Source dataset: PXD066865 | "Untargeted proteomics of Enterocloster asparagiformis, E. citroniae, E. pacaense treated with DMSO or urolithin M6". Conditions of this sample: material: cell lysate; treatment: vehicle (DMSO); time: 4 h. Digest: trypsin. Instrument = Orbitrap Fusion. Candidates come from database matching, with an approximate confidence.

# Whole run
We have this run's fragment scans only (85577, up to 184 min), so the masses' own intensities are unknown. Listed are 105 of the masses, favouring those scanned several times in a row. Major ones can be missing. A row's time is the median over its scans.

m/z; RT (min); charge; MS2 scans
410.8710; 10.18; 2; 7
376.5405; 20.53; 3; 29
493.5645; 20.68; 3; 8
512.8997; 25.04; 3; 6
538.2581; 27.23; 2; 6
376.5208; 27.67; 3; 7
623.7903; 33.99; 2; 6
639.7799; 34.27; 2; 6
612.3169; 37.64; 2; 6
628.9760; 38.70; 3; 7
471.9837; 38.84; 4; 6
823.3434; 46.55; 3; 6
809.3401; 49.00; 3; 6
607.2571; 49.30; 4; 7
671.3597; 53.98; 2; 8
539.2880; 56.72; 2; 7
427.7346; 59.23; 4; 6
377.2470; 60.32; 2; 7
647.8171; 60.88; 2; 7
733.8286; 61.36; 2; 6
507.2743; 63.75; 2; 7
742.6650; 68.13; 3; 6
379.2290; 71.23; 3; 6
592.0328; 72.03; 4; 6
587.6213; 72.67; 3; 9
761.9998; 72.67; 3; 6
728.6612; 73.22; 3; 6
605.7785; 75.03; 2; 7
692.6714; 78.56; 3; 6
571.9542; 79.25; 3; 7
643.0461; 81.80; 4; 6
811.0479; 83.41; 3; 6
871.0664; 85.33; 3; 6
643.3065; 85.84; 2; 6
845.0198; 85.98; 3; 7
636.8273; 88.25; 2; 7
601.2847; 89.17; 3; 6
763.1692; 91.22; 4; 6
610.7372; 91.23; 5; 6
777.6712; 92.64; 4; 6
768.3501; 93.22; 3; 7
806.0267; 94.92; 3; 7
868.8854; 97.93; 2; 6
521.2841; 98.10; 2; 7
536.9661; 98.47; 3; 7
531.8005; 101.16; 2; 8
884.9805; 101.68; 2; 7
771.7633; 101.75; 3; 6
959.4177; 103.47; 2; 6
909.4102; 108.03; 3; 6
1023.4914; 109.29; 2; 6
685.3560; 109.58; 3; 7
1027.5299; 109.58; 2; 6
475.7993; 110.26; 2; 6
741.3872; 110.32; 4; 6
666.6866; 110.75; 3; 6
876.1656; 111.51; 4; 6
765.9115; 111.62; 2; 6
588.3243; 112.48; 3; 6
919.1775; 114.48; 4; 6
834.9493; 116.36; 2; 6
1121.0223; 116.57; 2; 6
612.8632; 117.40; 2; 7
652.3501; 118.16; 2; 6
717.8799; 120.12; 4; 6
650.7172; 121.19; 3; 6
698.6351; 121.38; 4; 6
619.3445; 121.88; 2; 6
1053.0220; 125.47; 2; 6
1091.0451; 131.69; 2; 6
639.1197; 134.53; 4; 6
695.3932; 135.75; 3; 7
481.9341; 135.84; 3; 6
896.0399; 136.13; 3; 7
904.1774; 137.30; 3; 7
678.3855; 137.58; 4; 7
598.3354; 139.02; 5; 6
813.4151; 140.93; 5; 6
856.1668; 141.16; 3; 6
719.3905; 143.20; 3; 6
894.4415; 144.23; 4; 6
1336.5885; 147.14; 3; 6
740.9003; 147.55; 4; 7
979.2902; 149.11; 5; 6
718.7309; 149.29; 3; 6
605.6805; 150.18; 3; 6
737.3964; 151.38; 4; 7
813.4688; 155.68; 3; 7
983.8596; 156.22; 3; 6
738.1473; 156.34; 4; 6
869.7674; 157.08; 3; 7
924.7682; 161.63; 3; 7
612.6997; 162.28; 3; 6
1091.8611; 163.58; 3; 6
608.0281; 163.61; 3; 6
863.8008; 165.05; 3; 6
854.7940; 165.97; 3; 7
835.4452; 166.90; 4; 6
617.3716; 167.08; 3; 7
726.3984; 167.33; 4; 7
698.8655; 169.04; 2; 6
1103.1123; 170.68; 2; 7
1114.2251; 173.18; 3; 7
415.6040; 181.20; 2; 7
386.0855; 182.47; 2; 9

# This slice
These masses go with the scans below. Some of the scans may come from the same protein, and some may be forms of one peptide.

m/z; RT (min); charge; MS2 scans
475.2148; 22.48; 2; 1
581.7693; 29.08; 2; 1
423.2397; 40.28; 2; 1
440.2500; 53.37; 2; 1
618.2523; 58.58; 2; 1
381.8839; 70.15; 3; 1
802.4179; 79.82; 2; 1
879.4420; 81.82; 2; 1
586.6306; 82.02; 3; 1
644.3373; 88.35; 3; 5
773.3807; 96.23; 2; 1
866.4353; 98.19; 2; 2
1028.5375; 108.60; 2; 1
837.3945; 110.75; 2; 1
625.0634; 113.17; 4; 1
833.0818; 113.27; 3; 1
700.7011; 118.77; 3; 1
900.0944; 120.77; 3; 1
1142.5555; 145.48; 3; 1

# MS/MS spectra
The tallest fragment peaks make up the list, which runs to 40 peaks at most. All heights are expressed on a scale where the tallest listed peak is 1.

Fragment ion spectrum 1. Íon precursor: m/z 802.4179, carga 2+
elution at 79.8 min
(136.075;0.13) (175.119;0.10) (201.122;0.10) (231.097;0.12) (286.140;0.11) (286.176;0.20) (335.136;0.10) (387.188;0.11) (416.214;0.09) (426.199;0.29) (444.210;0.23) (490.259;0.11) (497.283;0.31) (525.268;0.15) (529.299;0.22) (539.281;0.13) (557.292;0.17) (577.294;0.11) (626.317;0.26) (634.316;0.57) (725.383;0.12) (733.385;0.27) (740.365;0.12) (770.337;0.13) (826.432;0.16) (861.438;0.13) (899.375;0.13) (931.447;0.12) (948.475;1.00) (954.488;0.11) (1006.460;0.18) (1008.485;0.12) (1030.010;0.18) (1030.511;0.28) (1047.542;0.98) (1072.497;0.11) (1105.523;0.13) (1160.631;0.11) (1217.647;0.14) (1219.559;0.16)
Putative peptide: LSADGIVSQVGSTNQK (secure, 99%)
Protein: Peptidoglycan/xylan/chitin deacetylase (PgdA/CDA1 family) (ABID13_001758, A0ABV2FVU4, Enterocloster citroniae)
Assignments: 201.12 b2, 286.14 int(DGI), 387.19 b4, 416.21 a5, 426.20 b5-H2O, 444.21 b5, 490.26 y4, 529.30 a6, 539.28 b6-H2O, 557.29 b6, 577.29 y5, 634.32 y6, 725.38 b8-H2O, 733.39 y7, 861.44 y8, 931.45 y9-NH3, 948.48 y9, 1030.51 y10-NH3, 1047.54 y10, 1160.63 y11, 1217.65 y12

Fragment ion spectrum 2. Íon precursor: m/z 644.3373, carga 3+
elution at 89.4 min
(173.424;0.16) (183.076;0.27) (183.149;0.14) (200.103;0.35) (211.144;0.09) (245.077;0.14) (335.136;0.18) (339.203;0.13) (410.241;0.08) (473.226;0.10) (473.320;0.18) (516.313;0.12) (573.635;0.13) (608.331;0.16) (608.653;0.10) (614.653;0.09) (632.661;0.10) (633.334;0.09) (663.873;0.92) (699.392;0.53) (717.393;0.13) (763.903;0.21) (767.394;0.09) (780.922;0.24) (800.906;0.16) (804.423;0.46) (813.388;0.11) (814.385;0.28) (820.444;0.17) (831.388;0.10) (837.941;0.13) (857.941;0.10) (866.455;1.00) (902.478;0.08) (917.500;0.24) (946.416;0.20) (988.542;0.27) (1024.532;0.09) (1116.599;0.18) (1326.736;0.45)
Putative peptide: AQGNYAPIQAISEDVRAK (secure, 99%)
Protein: Coenzyme F420-0:L-glutamate ligase (WMQ36_02600, A0ABV1D237, Enterocloster hominis)
Assignments: 183.08 b2-NH3, 183.15 int(PI-CO), 200.10 b2, 211.14 int(PI), 245.08 int(ED), 335.14 int(GNY), 339.20 int(PIQ), 410.24 int(APIQ), 473.32 y4, 663.87 y12++, 699.39 y13++, 717.39 y6, 780.92 y14++, 804.42 y7, 837.94 y15++, 857.94 y16-NH3++, 866.46 y16++, 917.50 y8, 988.54 y9, 1116.60 y10, 1326.74 y12

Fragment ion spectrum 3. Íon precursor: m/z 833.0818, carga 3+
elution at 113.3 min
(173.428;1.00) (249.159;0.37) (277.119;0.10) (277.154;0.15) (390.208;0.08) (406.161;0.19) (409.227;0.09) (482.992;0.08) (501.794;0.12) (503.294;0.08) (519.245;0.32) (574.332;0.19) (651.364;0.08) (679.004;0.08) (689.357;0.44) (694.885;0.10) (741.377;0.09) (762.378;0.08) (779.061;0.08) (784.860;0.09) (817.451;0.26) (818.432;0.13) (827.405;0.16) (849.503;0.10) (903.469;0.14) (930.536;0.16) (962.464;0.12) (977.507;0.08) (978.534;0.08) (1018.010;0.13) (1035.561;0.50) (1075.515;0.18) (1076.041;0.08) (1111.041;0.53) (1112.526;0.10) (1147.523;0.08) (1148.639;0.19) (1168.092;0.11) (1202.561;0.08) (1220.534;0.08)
Putative peptide: YLADNDFRDLSGEALKDAISQR (probable, 90%)
Protein: Coenzyme F420-0:L-glutamate ligase (WMQ36_02600, A0ABV1D237, Enterocloster hominis)
Assignments: 249.16 a2, 277.15 b2, 390.21 y3, 409.23 y7++, 503.29 y4, 574.33 y5, 689.36 y6, 817.45 y7, 827.41 parent-NH3+++, 903.47 y16++, 930.54 y8, 962.46 b17++, 1018.01 y18++, 1075.52 y19++, 1111.04 y20++

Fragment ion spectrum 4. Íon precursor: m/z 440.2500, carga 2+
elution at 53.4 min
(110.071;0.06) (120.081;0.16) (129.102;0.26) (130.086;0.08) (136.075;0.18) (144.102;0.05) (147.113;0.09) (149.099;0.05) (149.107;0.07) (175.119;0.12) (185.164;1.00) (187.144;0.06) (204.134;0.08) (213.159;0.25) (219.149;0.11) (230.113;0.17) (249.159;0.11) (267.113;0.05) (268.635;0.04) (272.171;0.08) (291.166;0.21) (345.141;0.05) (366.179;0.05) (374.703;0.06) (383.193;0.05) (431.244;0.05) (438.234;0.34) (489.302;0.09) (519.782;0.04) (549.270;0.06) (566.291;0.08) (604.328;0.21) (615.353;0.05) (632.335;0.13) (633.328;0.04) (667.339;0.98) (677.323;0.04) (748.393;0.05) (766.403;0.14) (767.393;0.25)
Putative peptide: LVTQFSGK (secure, 99%)
Protein: ABC transporter ATP-binding protein (WMQ36_08100, A0ABV1D3G4, Enterocloster hominis)
Assignments: 120.08 immonium F, 129.10 y1-H2O, 130.09 y1-NH3, 147.11 y1, 185.16 a2, 204.13 y2, 213.16 b2, 230.11 int(TQ), 291.17 y3, 374.70 y7-H2O++, 431.24 parent-H2O++, 438.23 y4, 549.27 y5-NH3, 566.29 y5, 667.34 y6, 748.39 y7-H2O, 766.40 y7

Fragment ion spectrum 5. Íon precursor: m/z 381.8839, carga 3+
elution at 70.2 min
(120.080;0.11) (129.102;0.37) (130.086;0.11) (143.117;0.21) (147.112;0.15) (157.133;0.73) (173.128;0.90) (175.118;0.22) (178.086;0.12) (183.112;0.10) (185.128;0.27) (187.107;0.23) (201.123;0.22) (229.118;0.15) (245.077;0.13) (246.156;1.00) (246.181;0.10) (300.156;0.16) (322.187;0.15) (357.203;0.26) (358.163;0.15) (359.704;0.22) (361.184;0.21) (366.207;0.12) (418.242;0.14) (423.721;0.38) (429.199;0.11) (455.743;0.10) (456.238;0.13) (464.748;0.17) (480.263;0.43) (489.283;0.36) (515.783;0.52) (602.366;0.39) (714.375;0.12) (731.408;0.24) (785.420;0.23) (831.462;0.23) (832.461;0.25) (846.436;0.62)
Putative peptide: IALDELKDAR (secure, 99%)
Protein: EDD domain protein, DegV family (CLOSTASPAR_00410, C0CTW1, [Clostridium] asparagiforme)
Assignments: 157.13 a2, 175.12 y1, 185.13 b2, 201.12 int(LD-CO), 229.12 int(LD), 245.08 int(DE), 246.16 y2, 300.16 int(ALD), 357.20 y6-H2O++, 358.16 int(LDE), 361.18 y3, 366.21 y6++, 423.72 y7++, 429.20 int(ALDE), 480.26 y8++, 489.28 y4, 515.78 y9++, 602.37 y5, 714.38 y6-NH3, 731.41 y6, 846.44 y7

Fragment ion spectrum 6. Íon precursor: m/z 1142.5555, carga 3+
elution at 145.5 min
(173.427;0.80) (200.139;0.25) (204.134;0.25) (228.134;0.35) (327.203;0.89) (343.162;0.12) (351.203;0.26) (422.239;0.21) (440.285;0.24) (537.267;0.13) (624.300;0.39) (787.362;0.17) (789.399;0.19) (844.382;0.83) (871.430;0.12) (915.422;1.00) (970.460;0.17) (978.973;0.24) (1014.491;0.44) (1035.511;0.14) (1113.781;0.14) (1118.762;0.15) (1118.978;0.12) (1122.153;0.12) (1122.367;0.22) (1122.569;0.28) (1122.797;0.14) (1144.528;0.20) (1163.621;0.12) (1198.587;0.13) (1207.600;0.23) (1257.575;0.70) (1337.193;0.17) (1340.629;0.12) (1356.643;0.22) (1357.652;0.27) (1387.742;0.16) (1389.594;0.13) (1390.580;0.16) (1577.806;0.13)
Putative peptide: NLVIQPTHLM[+15.9949]DGLEYTDLVNEVAGYSDAFGK (secure, 99%)
Protein: Sirohydrochlorin cobaltochelatase (WMQ36_07010, A0ABV1D2X9, Enterocloster hominis)
Assignments: 200.14 a2, 204.13 y2, 228.13 b2, 327.20 b3, 343.16 int(VNE), 351.20 y3, 422.24 y4, 440.29 b4, 537.27 y5, 624.30 y6, 787.36 y7, 789.40 b14++, 844.38 y8, 915.42 y9, 970.46 b17-NH3++, 978.97 b17++, 1014.49 y10, 1035.51 b18++, 1163.62 b10, 1257.58 y12, 1356.64 y13, 1357.65 y13 iso1, 1577.81 b14

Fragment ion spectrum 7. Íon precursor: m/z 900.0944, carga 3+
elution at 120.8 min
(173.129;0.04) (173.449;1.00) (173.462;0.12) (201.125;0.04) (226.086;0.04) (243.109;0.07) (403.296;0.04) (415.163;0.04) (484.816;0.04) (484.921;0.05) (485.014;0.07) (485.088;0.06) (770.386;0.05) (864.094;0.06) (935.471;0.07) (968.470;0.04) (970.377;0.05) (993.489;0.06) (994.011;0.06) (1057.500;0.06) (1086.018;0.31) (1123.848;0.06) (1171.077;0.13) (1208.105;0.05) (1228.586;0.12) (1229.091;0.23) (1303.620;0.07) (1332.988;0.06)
Putative peptide: NQDGIGEDELLVVSFGTSYNDNRR (probable, 90%)
Protein: Sirohydrochlorin cobaltochelatase (WMQ36_07010, A0ABV1D2X9, Enterocloster hominis)
Assignments: 226.09 b2-NH3, 243.11 b2, 415.16 b4, 935.47 y16++, 1057.50 y18++, 1086.02 y19++, 1171.08 y21++, 1228.59 y22++, 1229.09 y22++ iso1

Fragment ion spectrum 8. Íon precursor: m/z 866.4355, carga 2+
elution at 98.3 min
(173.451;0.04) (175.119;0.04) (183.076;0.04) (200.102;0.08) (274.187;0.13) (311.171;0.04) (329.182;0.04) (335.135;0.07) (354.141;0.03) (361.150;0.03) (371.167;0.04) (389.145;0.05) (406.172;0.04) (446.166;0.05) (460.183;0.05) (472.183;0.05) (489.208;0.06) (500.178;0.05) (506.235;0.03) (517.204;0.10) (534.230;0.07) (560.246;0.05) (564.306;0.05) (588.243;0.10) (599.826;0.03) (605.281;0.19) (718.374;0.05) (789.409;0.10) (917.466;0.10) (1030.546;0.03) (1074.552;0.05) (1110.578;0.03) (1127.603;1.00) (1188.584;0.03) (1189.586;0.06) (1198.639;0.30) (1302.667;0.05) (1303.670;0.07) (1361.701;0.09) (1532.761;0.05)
Against scan 2, the neutral mass is about 199.13 Da lighter. Recurring here: scan 2's b2. Moved by the same mass: that scan's y4 to 274.19 (y2 here), y7 to 605.28 (y5 here), y8 to 718.37 (y6 here), y9 to 789.41 (y7 here), y10 to 917.47 (y8 here).
Putative peptide: AQGNYAPIQAISEDVR (secure, 99%)
Protein: Coenzyme F420-0:L-glutamate ligase (WMQ36_02600, A0ABV1D237, Enterocloster hominis)
Assignments: 175.12 y1, 183.08 b2-NH3, 200.10 b2, 274.19 y2, 335.14 int(GNY), 354.14 b4-NH3, 371.17 b4, 406.17 int(GNYA), 506.24 a5, 517.20 b5-NH3, 534.23 b5, 564.31 y10++, 588.24 b6-NH3, 599.83 y11++, 605.28 y5, 718.37 y6, 789.41 y7, 917.47 y8, 1030.55 y9, 1198.64 y11, 1361.70 y12, 1532.76 y14

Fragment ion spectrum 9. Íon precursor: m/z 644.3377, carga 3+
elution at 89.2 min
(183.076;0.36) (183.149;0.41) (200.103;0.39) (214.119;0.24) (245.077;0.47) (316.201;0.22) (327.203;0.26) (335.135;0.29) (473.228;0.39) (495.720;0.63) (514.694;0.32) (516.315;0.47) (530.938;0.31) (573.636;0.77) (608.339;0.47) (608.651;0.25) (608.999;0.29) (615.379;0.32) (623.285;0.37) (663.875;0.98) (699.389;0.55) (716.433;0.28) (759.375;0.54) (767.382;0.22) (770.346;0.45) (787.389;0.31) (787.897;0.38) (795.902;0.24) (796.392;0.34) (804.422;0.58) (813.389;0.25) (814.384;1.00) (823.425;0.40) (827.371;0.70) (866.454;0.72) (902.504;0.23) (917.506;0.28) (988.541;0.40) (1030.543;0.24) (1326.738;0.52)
The same precursor as scan 2 and at about the same time. Recurring here: scan 2's b2, y7, y8, y9, y12, y12++, y13++ and y16++.
Putative peptide: AQGNYAPIQAISEDVRAK (probable, 90%)
Protein: Coenzyme F420-0:L-glutamate ligase (WMQ36_02600, A0ABV1D237, Enterocloster hominis)
Assignments: 183.08 b2-NH3, 200.10 b2, 335.14 int(GNY), 663.88 y12++, 699.39 y13++, 787.39 y7-NH3, 804.42 y7, 866.45 y16++, 917.51 y8, 988.54 y9, 1326.74 y12

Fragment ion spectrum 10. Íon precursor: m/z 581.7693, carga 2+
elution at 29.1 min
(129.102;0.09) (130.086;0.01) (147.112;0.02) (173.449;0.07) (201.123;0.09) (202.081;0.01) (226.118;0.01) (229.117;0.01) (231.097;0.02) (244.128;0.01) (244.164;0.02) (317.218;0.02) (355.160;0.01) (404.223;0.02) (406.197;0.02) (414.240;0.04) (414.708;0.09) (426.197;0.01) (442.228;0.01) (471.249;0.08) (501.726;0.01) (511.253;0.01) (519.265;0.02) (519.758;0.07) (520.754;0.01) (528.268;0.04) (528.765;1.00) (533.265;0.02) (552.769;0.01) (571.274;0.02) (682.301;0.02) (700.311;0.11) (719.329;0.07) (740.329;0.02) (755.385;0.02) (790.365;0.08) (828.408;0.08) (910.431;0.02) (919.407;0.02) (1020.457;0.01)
Putative peptide: AATEAGEEAASR (probable, 90%)
Protein: BMC domain protein (CLOSTASPAR_02212, C0CYY5, [Clostridium] asparagiforme)
Assignments: 226.12 b3-H2O, 244.13 b3, 355.16 b4-H2O, 404.22 y4, 426.20 b5-H2O, 501.73 y10-H2O++, 533.27 y5, 719.33 y7, 790.37 y8, 919.41 y9, 1020.46 y10

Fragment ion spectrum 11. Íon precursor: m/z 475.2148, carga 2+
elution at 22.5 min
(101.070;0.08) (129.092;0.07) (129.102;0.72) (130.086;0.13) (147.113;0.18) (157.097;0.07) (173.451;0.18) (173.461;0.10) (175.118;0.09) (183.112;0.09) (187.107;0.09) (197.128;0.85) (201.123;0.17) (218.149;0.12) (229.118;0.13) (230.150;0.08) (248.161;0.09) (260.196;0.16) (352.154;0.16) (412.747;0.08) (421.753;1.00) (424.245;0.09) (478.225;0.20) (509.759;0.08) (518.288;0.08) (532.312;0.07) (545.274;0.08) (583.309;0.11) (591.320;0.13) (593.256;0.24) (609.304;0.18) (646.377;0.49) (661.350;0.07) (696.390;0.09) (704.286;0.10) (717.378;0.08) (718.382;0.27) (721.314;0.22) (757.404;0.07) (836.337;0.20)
Putative peptide: LDQDSSER (secure, 99%)
Protein: ABC transporter ATP-binding protein (WMQ36_08100, A0ABV1D3G4, Enterocloster hominis)
Assignments: 101.07 immonium Q, 175.12 y1, 201.12 a2, 229.12 b2, 352.15 y6-H2O++, 478.23 y4, 593.26 y5, 704.29 y6-NH3, 721.31 y6, 836.34 y7

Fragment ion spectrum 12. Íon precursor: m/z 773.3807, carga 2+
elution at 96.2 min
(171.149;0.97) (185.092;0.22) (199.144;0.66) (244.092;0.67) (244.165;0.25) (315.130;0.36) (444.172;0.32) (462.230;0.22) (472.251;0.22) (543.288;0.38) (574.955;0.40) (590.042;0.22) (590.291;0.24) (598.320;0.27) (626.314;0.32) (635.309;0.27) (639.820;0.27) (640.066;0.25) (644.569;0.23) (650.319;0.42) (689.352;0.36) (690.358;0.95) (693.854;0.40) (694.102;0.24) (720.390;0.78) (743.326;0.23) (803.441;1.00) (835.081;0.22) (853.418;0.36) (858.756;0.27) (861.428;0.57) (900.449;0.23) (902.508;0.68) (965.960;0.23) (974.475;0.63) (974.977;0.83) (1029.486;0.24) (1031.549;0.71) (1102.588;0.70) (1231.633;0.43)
Putative peptide: DAGAEAEVIFANNPK (secure, 99%)
Protein: Coenzyme F420-0:L-glutamate ligase (WMQ36_02600, A0ABV1D237, Enterocloster hominis)
Assignments: 244.09 b3, 244.17 y2, 315.13 b4, 444.17 b5, 472.25 y4, 543.29 y5, 690.36 y6, 743.33 b8, 803.44 y7, 902.51 y8, 1031.55 y9, 1102.59 y10, 1231.63 y11

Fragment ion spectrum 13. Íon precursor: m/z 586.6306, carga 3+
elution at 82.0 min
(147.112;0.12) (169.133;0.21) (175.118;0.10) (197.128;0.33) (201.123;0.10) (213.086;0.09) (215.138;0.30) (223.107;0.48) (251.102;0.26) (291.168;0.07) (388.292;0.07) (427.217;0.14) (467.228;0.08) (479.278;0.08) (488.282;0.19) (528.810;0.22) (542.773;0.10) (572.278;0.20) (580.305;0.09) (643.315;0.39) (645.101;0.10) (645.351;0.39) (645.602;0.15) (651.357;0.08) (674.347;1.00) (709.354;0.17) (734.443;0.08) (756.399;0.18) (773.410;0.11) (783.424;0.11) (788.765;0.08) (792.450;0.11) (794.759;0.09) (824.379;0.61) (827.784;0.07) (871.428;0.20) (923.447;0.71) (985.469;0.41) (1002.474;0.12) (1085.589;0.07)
Putative peptide: SRDNVAIDNVGEALER (secure, 99%)
Protein: Sirohydrochlorin cobaltochelatase (WMQ36_07010, A0ABV1D2X9, Enterocloster hominis)
Assignments: 175.12 y1, 488.28 y4, 542.77 b10++, 572.28 b5, 643.32 b6, 674.35 y6, 756.40 b7, 773.41 y7, 871.43 b8, 985.47 b9
Another precursor seems to contribute: SYVDEIYER, charge 2, m/z 587.27; its peaks: 251.10 b2, 580.31 y4, 709.35 y5, 824.38 y6, 923.45 y7

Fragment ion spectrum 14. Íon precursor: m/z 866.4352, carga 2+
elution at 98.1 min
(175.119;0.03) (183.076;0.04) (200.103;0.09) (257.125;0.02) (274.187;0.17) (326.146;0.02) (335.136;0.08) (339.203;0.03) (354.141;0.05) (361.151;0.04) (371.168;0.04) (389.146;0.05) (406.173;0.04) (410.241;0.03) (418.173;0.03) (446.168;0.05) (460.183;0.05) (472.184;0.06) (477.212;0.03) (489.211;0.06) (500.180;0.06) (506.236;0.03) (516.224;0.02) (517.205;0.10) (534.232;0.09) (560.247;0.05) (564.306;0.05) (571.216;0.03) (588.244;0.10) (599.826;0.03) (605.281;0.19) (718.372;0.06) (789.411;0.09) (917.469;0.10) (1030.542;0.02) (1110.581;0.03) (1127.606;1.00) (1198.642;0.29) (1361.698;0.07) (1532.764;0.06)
The same precursor as scan 8 and at about the same time. Shared peaks include scan 8's y7, y8, y9, y10++, y11, y11++, y12 and y14.
Putative peptide: AQGNYAPIQAISEDVR (secure, 99%)
Protein: Coenzyme F420-0:L-glutamate ligase (WMQ36_02600, A0ABV1D237, Enterocloster hominis)
Assignments: 175.12 y1, 183.08 b2-NH3, 200.10 b2, 257.13 b3, 274.19 y2, 335.14 int(GNY), 339.20 int(PIQ), 354.14 b4-NH3, 371.17 b4, 406.17 int(GNYA), 410.24 int(APIQ), 506.24 a5, 516.22 b5-H2O, 517.21 b5-NH3, 534.23 b5, 564.31 y10++, 588.24 b6-NH3, 599.83 y11++, 718.37 y6, 789.41 y7, 917.47 y8, 1030.54 y9, 1110.58 y10-NH3, 1198.64 y11, 1361.70 y12, 1532.76 y14

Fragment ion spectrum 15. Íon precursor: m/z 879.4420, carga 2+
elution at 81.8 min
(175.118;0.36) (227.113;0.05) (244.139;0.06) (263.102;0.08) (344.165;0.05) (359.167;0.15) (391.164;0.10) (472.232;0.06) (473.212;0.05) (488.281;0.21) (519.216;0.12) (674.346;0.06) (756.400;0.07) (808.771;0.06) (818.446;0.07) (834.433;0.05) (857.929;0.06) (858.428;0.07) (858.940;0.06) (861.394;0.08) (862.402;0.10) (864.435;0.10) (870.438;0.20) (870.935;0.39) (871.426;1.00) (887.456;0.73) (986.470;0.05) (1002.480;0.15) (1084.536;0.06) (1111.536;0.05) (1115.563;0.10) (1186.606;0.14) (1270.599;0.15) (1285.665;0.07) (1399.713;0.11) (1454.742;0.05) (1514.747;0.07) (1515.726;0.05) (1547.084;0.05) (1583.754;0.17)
Same neutral mass as scan 13, at another charge and at about the same time. The peaks in common include scan 13's b7, b8, y1, y4 and y6.
Putative peptide: SRDNVAIDNVGEALER (secure, 99%)
Protein: Sirohydrochlorin cobaltochelatase (WMQ36_07010, A0ABV1D2X9, Enterocloster hominis)
Assignments: 175.12 y1, 227.11 b2-NH3, 244.14 b2, 359.17 b3, 473.21 b4, 488.28 y4, 674.35 y6, 756.40 b7, 870.44 parent-H2O++, 870.94 parent-NH3++, 871.43 b8, 887.46 y8, 1002.48 y9, 1084.54 b10, 1115.56 y10, 1186.61 y11, 1270.60 b12, 1285.67 y12, 1399.71 y13, 1454.74 b14, 1514.75 y14, 1583.75 b15

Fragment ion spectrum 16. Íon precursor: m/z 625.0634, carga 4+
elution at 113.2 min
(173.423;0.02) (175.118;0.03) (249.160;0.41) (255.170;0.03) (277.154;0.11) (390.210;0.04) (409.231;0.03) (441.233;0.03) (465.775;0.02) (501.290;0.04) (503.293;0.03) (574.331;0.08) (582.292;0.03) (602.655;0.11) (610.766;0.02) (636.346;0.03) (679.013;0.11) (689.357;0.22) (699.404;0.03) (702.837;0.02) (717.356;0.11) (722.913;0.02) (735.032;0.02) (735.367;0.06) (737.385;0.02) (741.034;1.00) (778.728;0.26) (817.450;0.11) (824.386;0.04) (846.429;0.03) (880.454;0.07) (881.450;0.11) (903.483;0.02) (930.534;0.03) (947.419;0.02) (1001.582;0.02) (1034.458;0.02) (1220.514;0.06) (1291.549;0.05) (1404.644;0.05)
Same neutral mass as scan 3, at another charge and at about the same time. Shared peaks include that scan's y3, y4, y5, y6, y7, y7++, y8 and y16++.
Putative peptide: YLADNDFRDLSGEALKDAISQR (secure, 99%)
Protein: Coenzyme F420-0:L-glutamate ligase (WMQ36_02600, A0ABV1D237, Enterocloster hominis)
Assignments: 175.12 y1, 249.16 a2, 277.15 b2, 390.21 y3, 409.23 y7++, 465.78 y8++, 501.29 y9++, 503.29 y4, 574.33 y5, 602.66 y16+++, 679.01 y18+++, 689.36 y6, 717.36 y19+++, 741.03 y20+++, 778.73 y21+++, 817.45 y7, 903.48 y16++, 930.53 y8, 1001.58 y9

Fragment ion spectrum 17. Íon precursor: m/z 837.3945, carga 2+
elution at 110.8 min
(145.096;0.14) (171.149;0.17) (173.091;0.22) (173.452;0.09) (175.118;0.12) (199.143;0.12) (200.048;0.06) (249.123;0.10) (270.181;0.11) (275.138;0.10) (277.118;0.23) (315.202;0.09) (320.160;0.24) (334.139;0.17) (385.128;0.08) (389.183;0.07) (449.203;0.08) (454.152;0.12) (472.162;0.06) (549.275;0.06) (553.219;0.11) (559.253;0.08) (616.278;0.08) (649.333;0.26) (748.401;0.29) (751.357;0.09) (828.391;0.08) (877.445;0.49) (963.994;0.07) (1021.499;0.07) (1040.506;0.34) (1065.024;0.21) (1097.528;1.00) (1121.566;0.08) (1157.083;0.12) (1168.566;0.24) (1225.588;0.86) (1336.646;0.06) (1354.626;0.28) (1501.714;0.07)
Putative peptide: TAFEGAGYEVTC[+58.0055]LVR (probable, 90%)
Protein: Sirohydrochlorin cobaltochelatase (WMQ36_07010, A0ABV1D2X9, Enterocloster hominis)
Assignments: 145.10 a2, 173.09 b2, 175.12 y1, 249.12 int(FE-CO), 277.12 int(FE), 320.16 b3, 334.14 int(FEG), 449.20 b4, 559.25 b6-H2O, 616.28 b7-H2O, 649.33 y5, 748.40 y6, 751.36 y13++, 828.39 parent-H2O++, 877.45 y7, 1040.51 y8, 1097.53 y9, 1168.57 y10, 1225.59 y11, 1354.63 y12

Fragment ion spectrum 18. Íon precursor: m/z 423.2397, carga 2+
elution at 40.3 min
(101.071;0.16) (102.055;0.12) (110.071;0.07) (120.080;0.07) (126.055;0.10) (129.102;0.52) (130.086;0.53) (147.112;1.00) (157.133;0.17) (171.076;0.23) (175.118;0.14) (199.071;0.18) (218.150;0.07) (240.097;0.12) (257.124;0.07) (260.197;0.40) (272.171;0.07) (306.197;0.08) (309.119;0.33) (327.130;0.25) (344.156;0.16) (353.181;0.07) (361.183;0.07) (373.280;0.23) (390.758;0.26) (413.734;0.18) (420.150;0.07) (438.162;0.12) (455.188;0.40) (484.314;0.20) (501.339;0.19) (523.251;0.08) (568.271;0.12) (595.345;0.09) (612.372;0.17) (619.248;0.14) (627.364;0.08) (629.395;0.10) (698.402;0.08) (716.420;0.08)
Putative peptide: ESQQLIK (secure, 98%)
Protein: ATP synthase subunit delta (atpH, A0ABV1DEA0, Enterocloster hominis)
Assignments: 101.07 immonium Q, 102.06 a1, 129.10 y1-H2O, 130.09 y1-NH3, 147.11 y1, 199.07 b2-H2O, 257.12 int(QQ), 260.20 y2, 327.13 b3-H2O, 344.16 int(SQQ), 373.28 y3, 455.19 b4-H2O, 484.31 y4-NH3, 501.34 y4, 568.27 b5-H2O, 612.37 y5-NH3, 629.40 y5

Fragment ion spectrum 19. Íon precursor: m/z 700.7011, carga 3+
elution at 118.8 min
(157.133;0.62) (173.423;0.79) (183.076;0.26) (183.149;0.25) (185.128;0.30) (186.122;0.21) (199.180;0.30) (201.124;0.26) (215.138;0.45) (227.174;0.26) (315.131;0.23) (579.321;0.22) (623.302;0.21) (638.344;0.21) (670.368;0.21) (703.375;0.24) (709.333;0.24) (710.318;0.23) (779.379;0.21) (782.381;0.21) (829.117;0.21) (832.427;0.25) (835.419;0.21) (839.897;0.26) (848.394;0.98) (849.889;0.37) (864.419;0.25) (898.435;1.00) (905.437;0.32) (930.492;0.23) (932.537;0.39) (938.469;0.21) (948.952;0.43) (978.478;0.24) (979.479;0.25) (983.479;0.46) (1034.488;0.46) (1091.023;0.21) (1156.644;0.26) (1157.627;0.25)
Putative peptide: unidentified

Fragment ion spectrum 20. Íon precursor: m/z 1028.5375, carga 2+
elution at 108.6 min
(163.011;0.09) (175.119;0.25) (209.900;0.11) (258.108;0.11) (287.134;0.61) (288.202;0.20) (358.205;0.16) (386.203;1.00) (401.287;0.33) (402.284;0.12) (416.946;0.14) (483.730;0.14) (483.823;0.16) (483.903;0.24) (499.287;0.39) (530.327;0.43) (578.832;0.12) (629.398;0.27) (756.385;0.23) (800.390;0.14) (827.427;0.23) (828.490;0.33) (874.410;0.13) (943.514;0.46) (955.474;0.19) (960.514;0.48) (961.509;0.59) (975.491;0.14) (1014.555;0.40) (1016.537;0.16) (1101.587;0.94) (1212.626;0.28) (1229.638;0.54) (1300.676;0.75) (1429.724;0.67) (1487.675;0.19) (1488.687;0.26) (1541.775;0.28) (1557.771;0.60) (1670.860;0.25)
Putative peptide: SAQVIQEAQSADQAVELIR (secure, 99%)
Protein: EDD domain protein, DegV family (CLOSTASPAR_00410, C0CTW1, [Clostridium] asparagiforme)
Assignments: 175.12 y1, 258.11 int(QE), 287.13 b3, 288.20 y2, 358.21 a4, 386.20 b4, 401.29 y3, 499.29 b5, 530.33 y4, 629.40 y5, 756.39 b7, 827.43 b8, 828.49 y7, 943.51 y8, 955.47 b9, 1014.56 y9, 1101.59 y10, 1212.63 y11-NH3, 1229.64 y11, 1300.68 y12, 1429.72 y13, 1557.77 y14, 1670.86 y15

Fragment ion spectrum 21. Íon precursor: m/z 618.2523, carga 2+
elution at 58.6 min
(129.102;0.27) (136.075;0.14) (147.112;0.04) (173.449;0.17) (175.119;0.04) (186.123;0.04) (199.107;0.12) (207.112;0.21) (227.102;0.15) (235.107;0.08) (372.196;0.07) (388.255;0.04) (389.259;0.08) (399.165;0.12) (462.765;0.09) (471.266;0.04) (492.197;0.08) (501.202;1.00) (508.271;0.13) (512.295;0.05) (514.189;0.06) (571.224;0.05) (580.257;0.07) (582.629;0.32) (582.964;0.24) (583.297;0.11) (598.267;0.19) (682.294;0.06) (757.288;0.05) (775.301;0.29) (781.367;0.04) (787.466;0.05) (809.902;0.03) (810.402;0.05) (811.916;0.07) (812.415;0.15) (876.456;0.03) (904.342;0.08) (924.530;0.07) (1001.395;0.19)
Putative peptide: YAPEGGFGHDGE (probable, 90%)
Protein: ABC transporter ATP-binding protein (WMQ36_08100, A0ABV1D3G4, Enterocloster hominis)
Assignments: 136.08 immonium Y, 199.11 int(PE-CO), 207.11 a2, 227.10 int(PE), 235.11 b2, 492.20 y10-H2O++, 501.20 y10++, 514.19 y5, 757.29 y8-H2O, 775.30 y8, 904.34 y9, 1001.40 y10

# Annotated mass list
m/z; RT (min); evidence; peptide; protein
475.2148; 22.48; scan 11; LDQDSSER; ABC transporter ATP-binding protein (A0ABV1D3G4)
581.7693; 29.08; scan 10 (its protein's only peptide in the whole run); AATEAGEEAASR; BMC domain protein (C0CYY5) (rests on one peptide)
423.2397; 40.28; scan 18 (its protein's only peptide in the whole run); ESQQLIK; atpH (rests on one peptide)
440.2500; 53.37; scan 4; LVTQFSGK; ABC transporter ATP-binding protein (A0ABV1D3G4)
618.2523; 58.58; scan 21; YAPEGGFGHDGE; ABC transporter ATP-binding protein (A0ABV1D3G4)
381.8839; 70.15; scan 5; IALDELKDAR; EDD domain protein, DegV family (C0CTW1)
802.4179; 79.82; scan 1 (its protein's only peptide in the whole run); LSADGIVSQVGSTNQK; Peptidoglycan/xylan/chitin deacetylase (PgdA/CDA1 family) (A0ABV2FVU4) (rests on one peptide)
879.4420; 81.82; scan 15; SRDNVAIDNVGEALER; Sirohydrochlorin cobaltochelatase (A0ABV1D2X9)
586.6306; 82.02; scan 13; SRDNVAIDNVGEALER; Sirohydrochlorin cobaltochelatase (A0ABV1D2X9)
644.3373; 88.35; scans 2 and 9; AQGNYAPIQAISEDVRAK; Coenzyme F420-0:L-glutamate ligase (A0ABV1D237)
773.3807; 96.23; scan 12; DAGAEAEVIFANNPK; Coenzyme F420-0:L-glutamate ligase (A0ABV1D237)
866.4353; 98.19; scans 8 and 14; AQGNYAPIQAISEDVR; Coenzyme F420-0:L-glutamate ligase (A0ABV1D237)
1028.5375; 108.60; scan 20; SAQVIQEAQSADQAVELIR; EDD domain protein, DegV family (C0CTW1)
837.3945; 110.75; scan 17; TAFEGAGYEVTC[+58.0055]LVR; Sirohydrochlorin cobaltochelatase (A0ABV1D2X9)
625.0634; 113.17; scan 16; YLADNDFRDLSGEALKDAISQR; Coenzyme F420-0:L-glutamate ligase (A0ABV1D237)
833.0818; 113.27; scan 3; YLADNDFRDLSGEALKDAISQR; Coenzyme F420-0:L-glutamate ligase (A0ABV1D237)
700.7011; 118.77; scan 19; no label; -
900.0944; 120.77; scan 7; NQDGIGEDELLVVSFGTSYNDNRR; Sirohydrochlorin cobaltochelatase (A0ABV1D2X9)
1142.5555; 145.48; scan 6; NLVIQPTHLM[+15.9949]DGLEYTDLVNEVAGYSDAFGK; Sirohydrochlorin cobaltochelatase (A0ABV1D2X9)

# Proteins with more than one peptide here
- Scans 2, 3, 8, 9, 12, 14 and 16: 4 peptides of Coenzyme F420-0:L-glutamate ligase (WMQ36_02600, A0ABV1D237, Enterocloster hominis). These scans cover residues 58-75, 171-185 and 320-341 of its 396 residues.
- Scans 4, 11 and 21: 3 peptides of ABC transporter ATP-binding protein (WMQ36_08100, A0ABV1D3G4, Enterocloster hominis). These scans cover residues 11-18, 263-270 and 321-332 of its 332 residues.
- Scans 5 and 20: 2 peptides of EDD domain protein, DegV family (CLOSTASPAR_00410, C0CTW1, [Clostridium] asparagiforme). These scans cover residues 103-112 and 132-150 of its 285 residues.
- Scans 6, 7, 13, 15 and 17: 4 peptides of Sirohydrochlorin cobaltochelatase (WMQ36_07010, A0ABV1D2X9, Enterocloster hominis). These scans cover residues 92-115, 149-164, 172-202 and 320-334 of its 359 residues.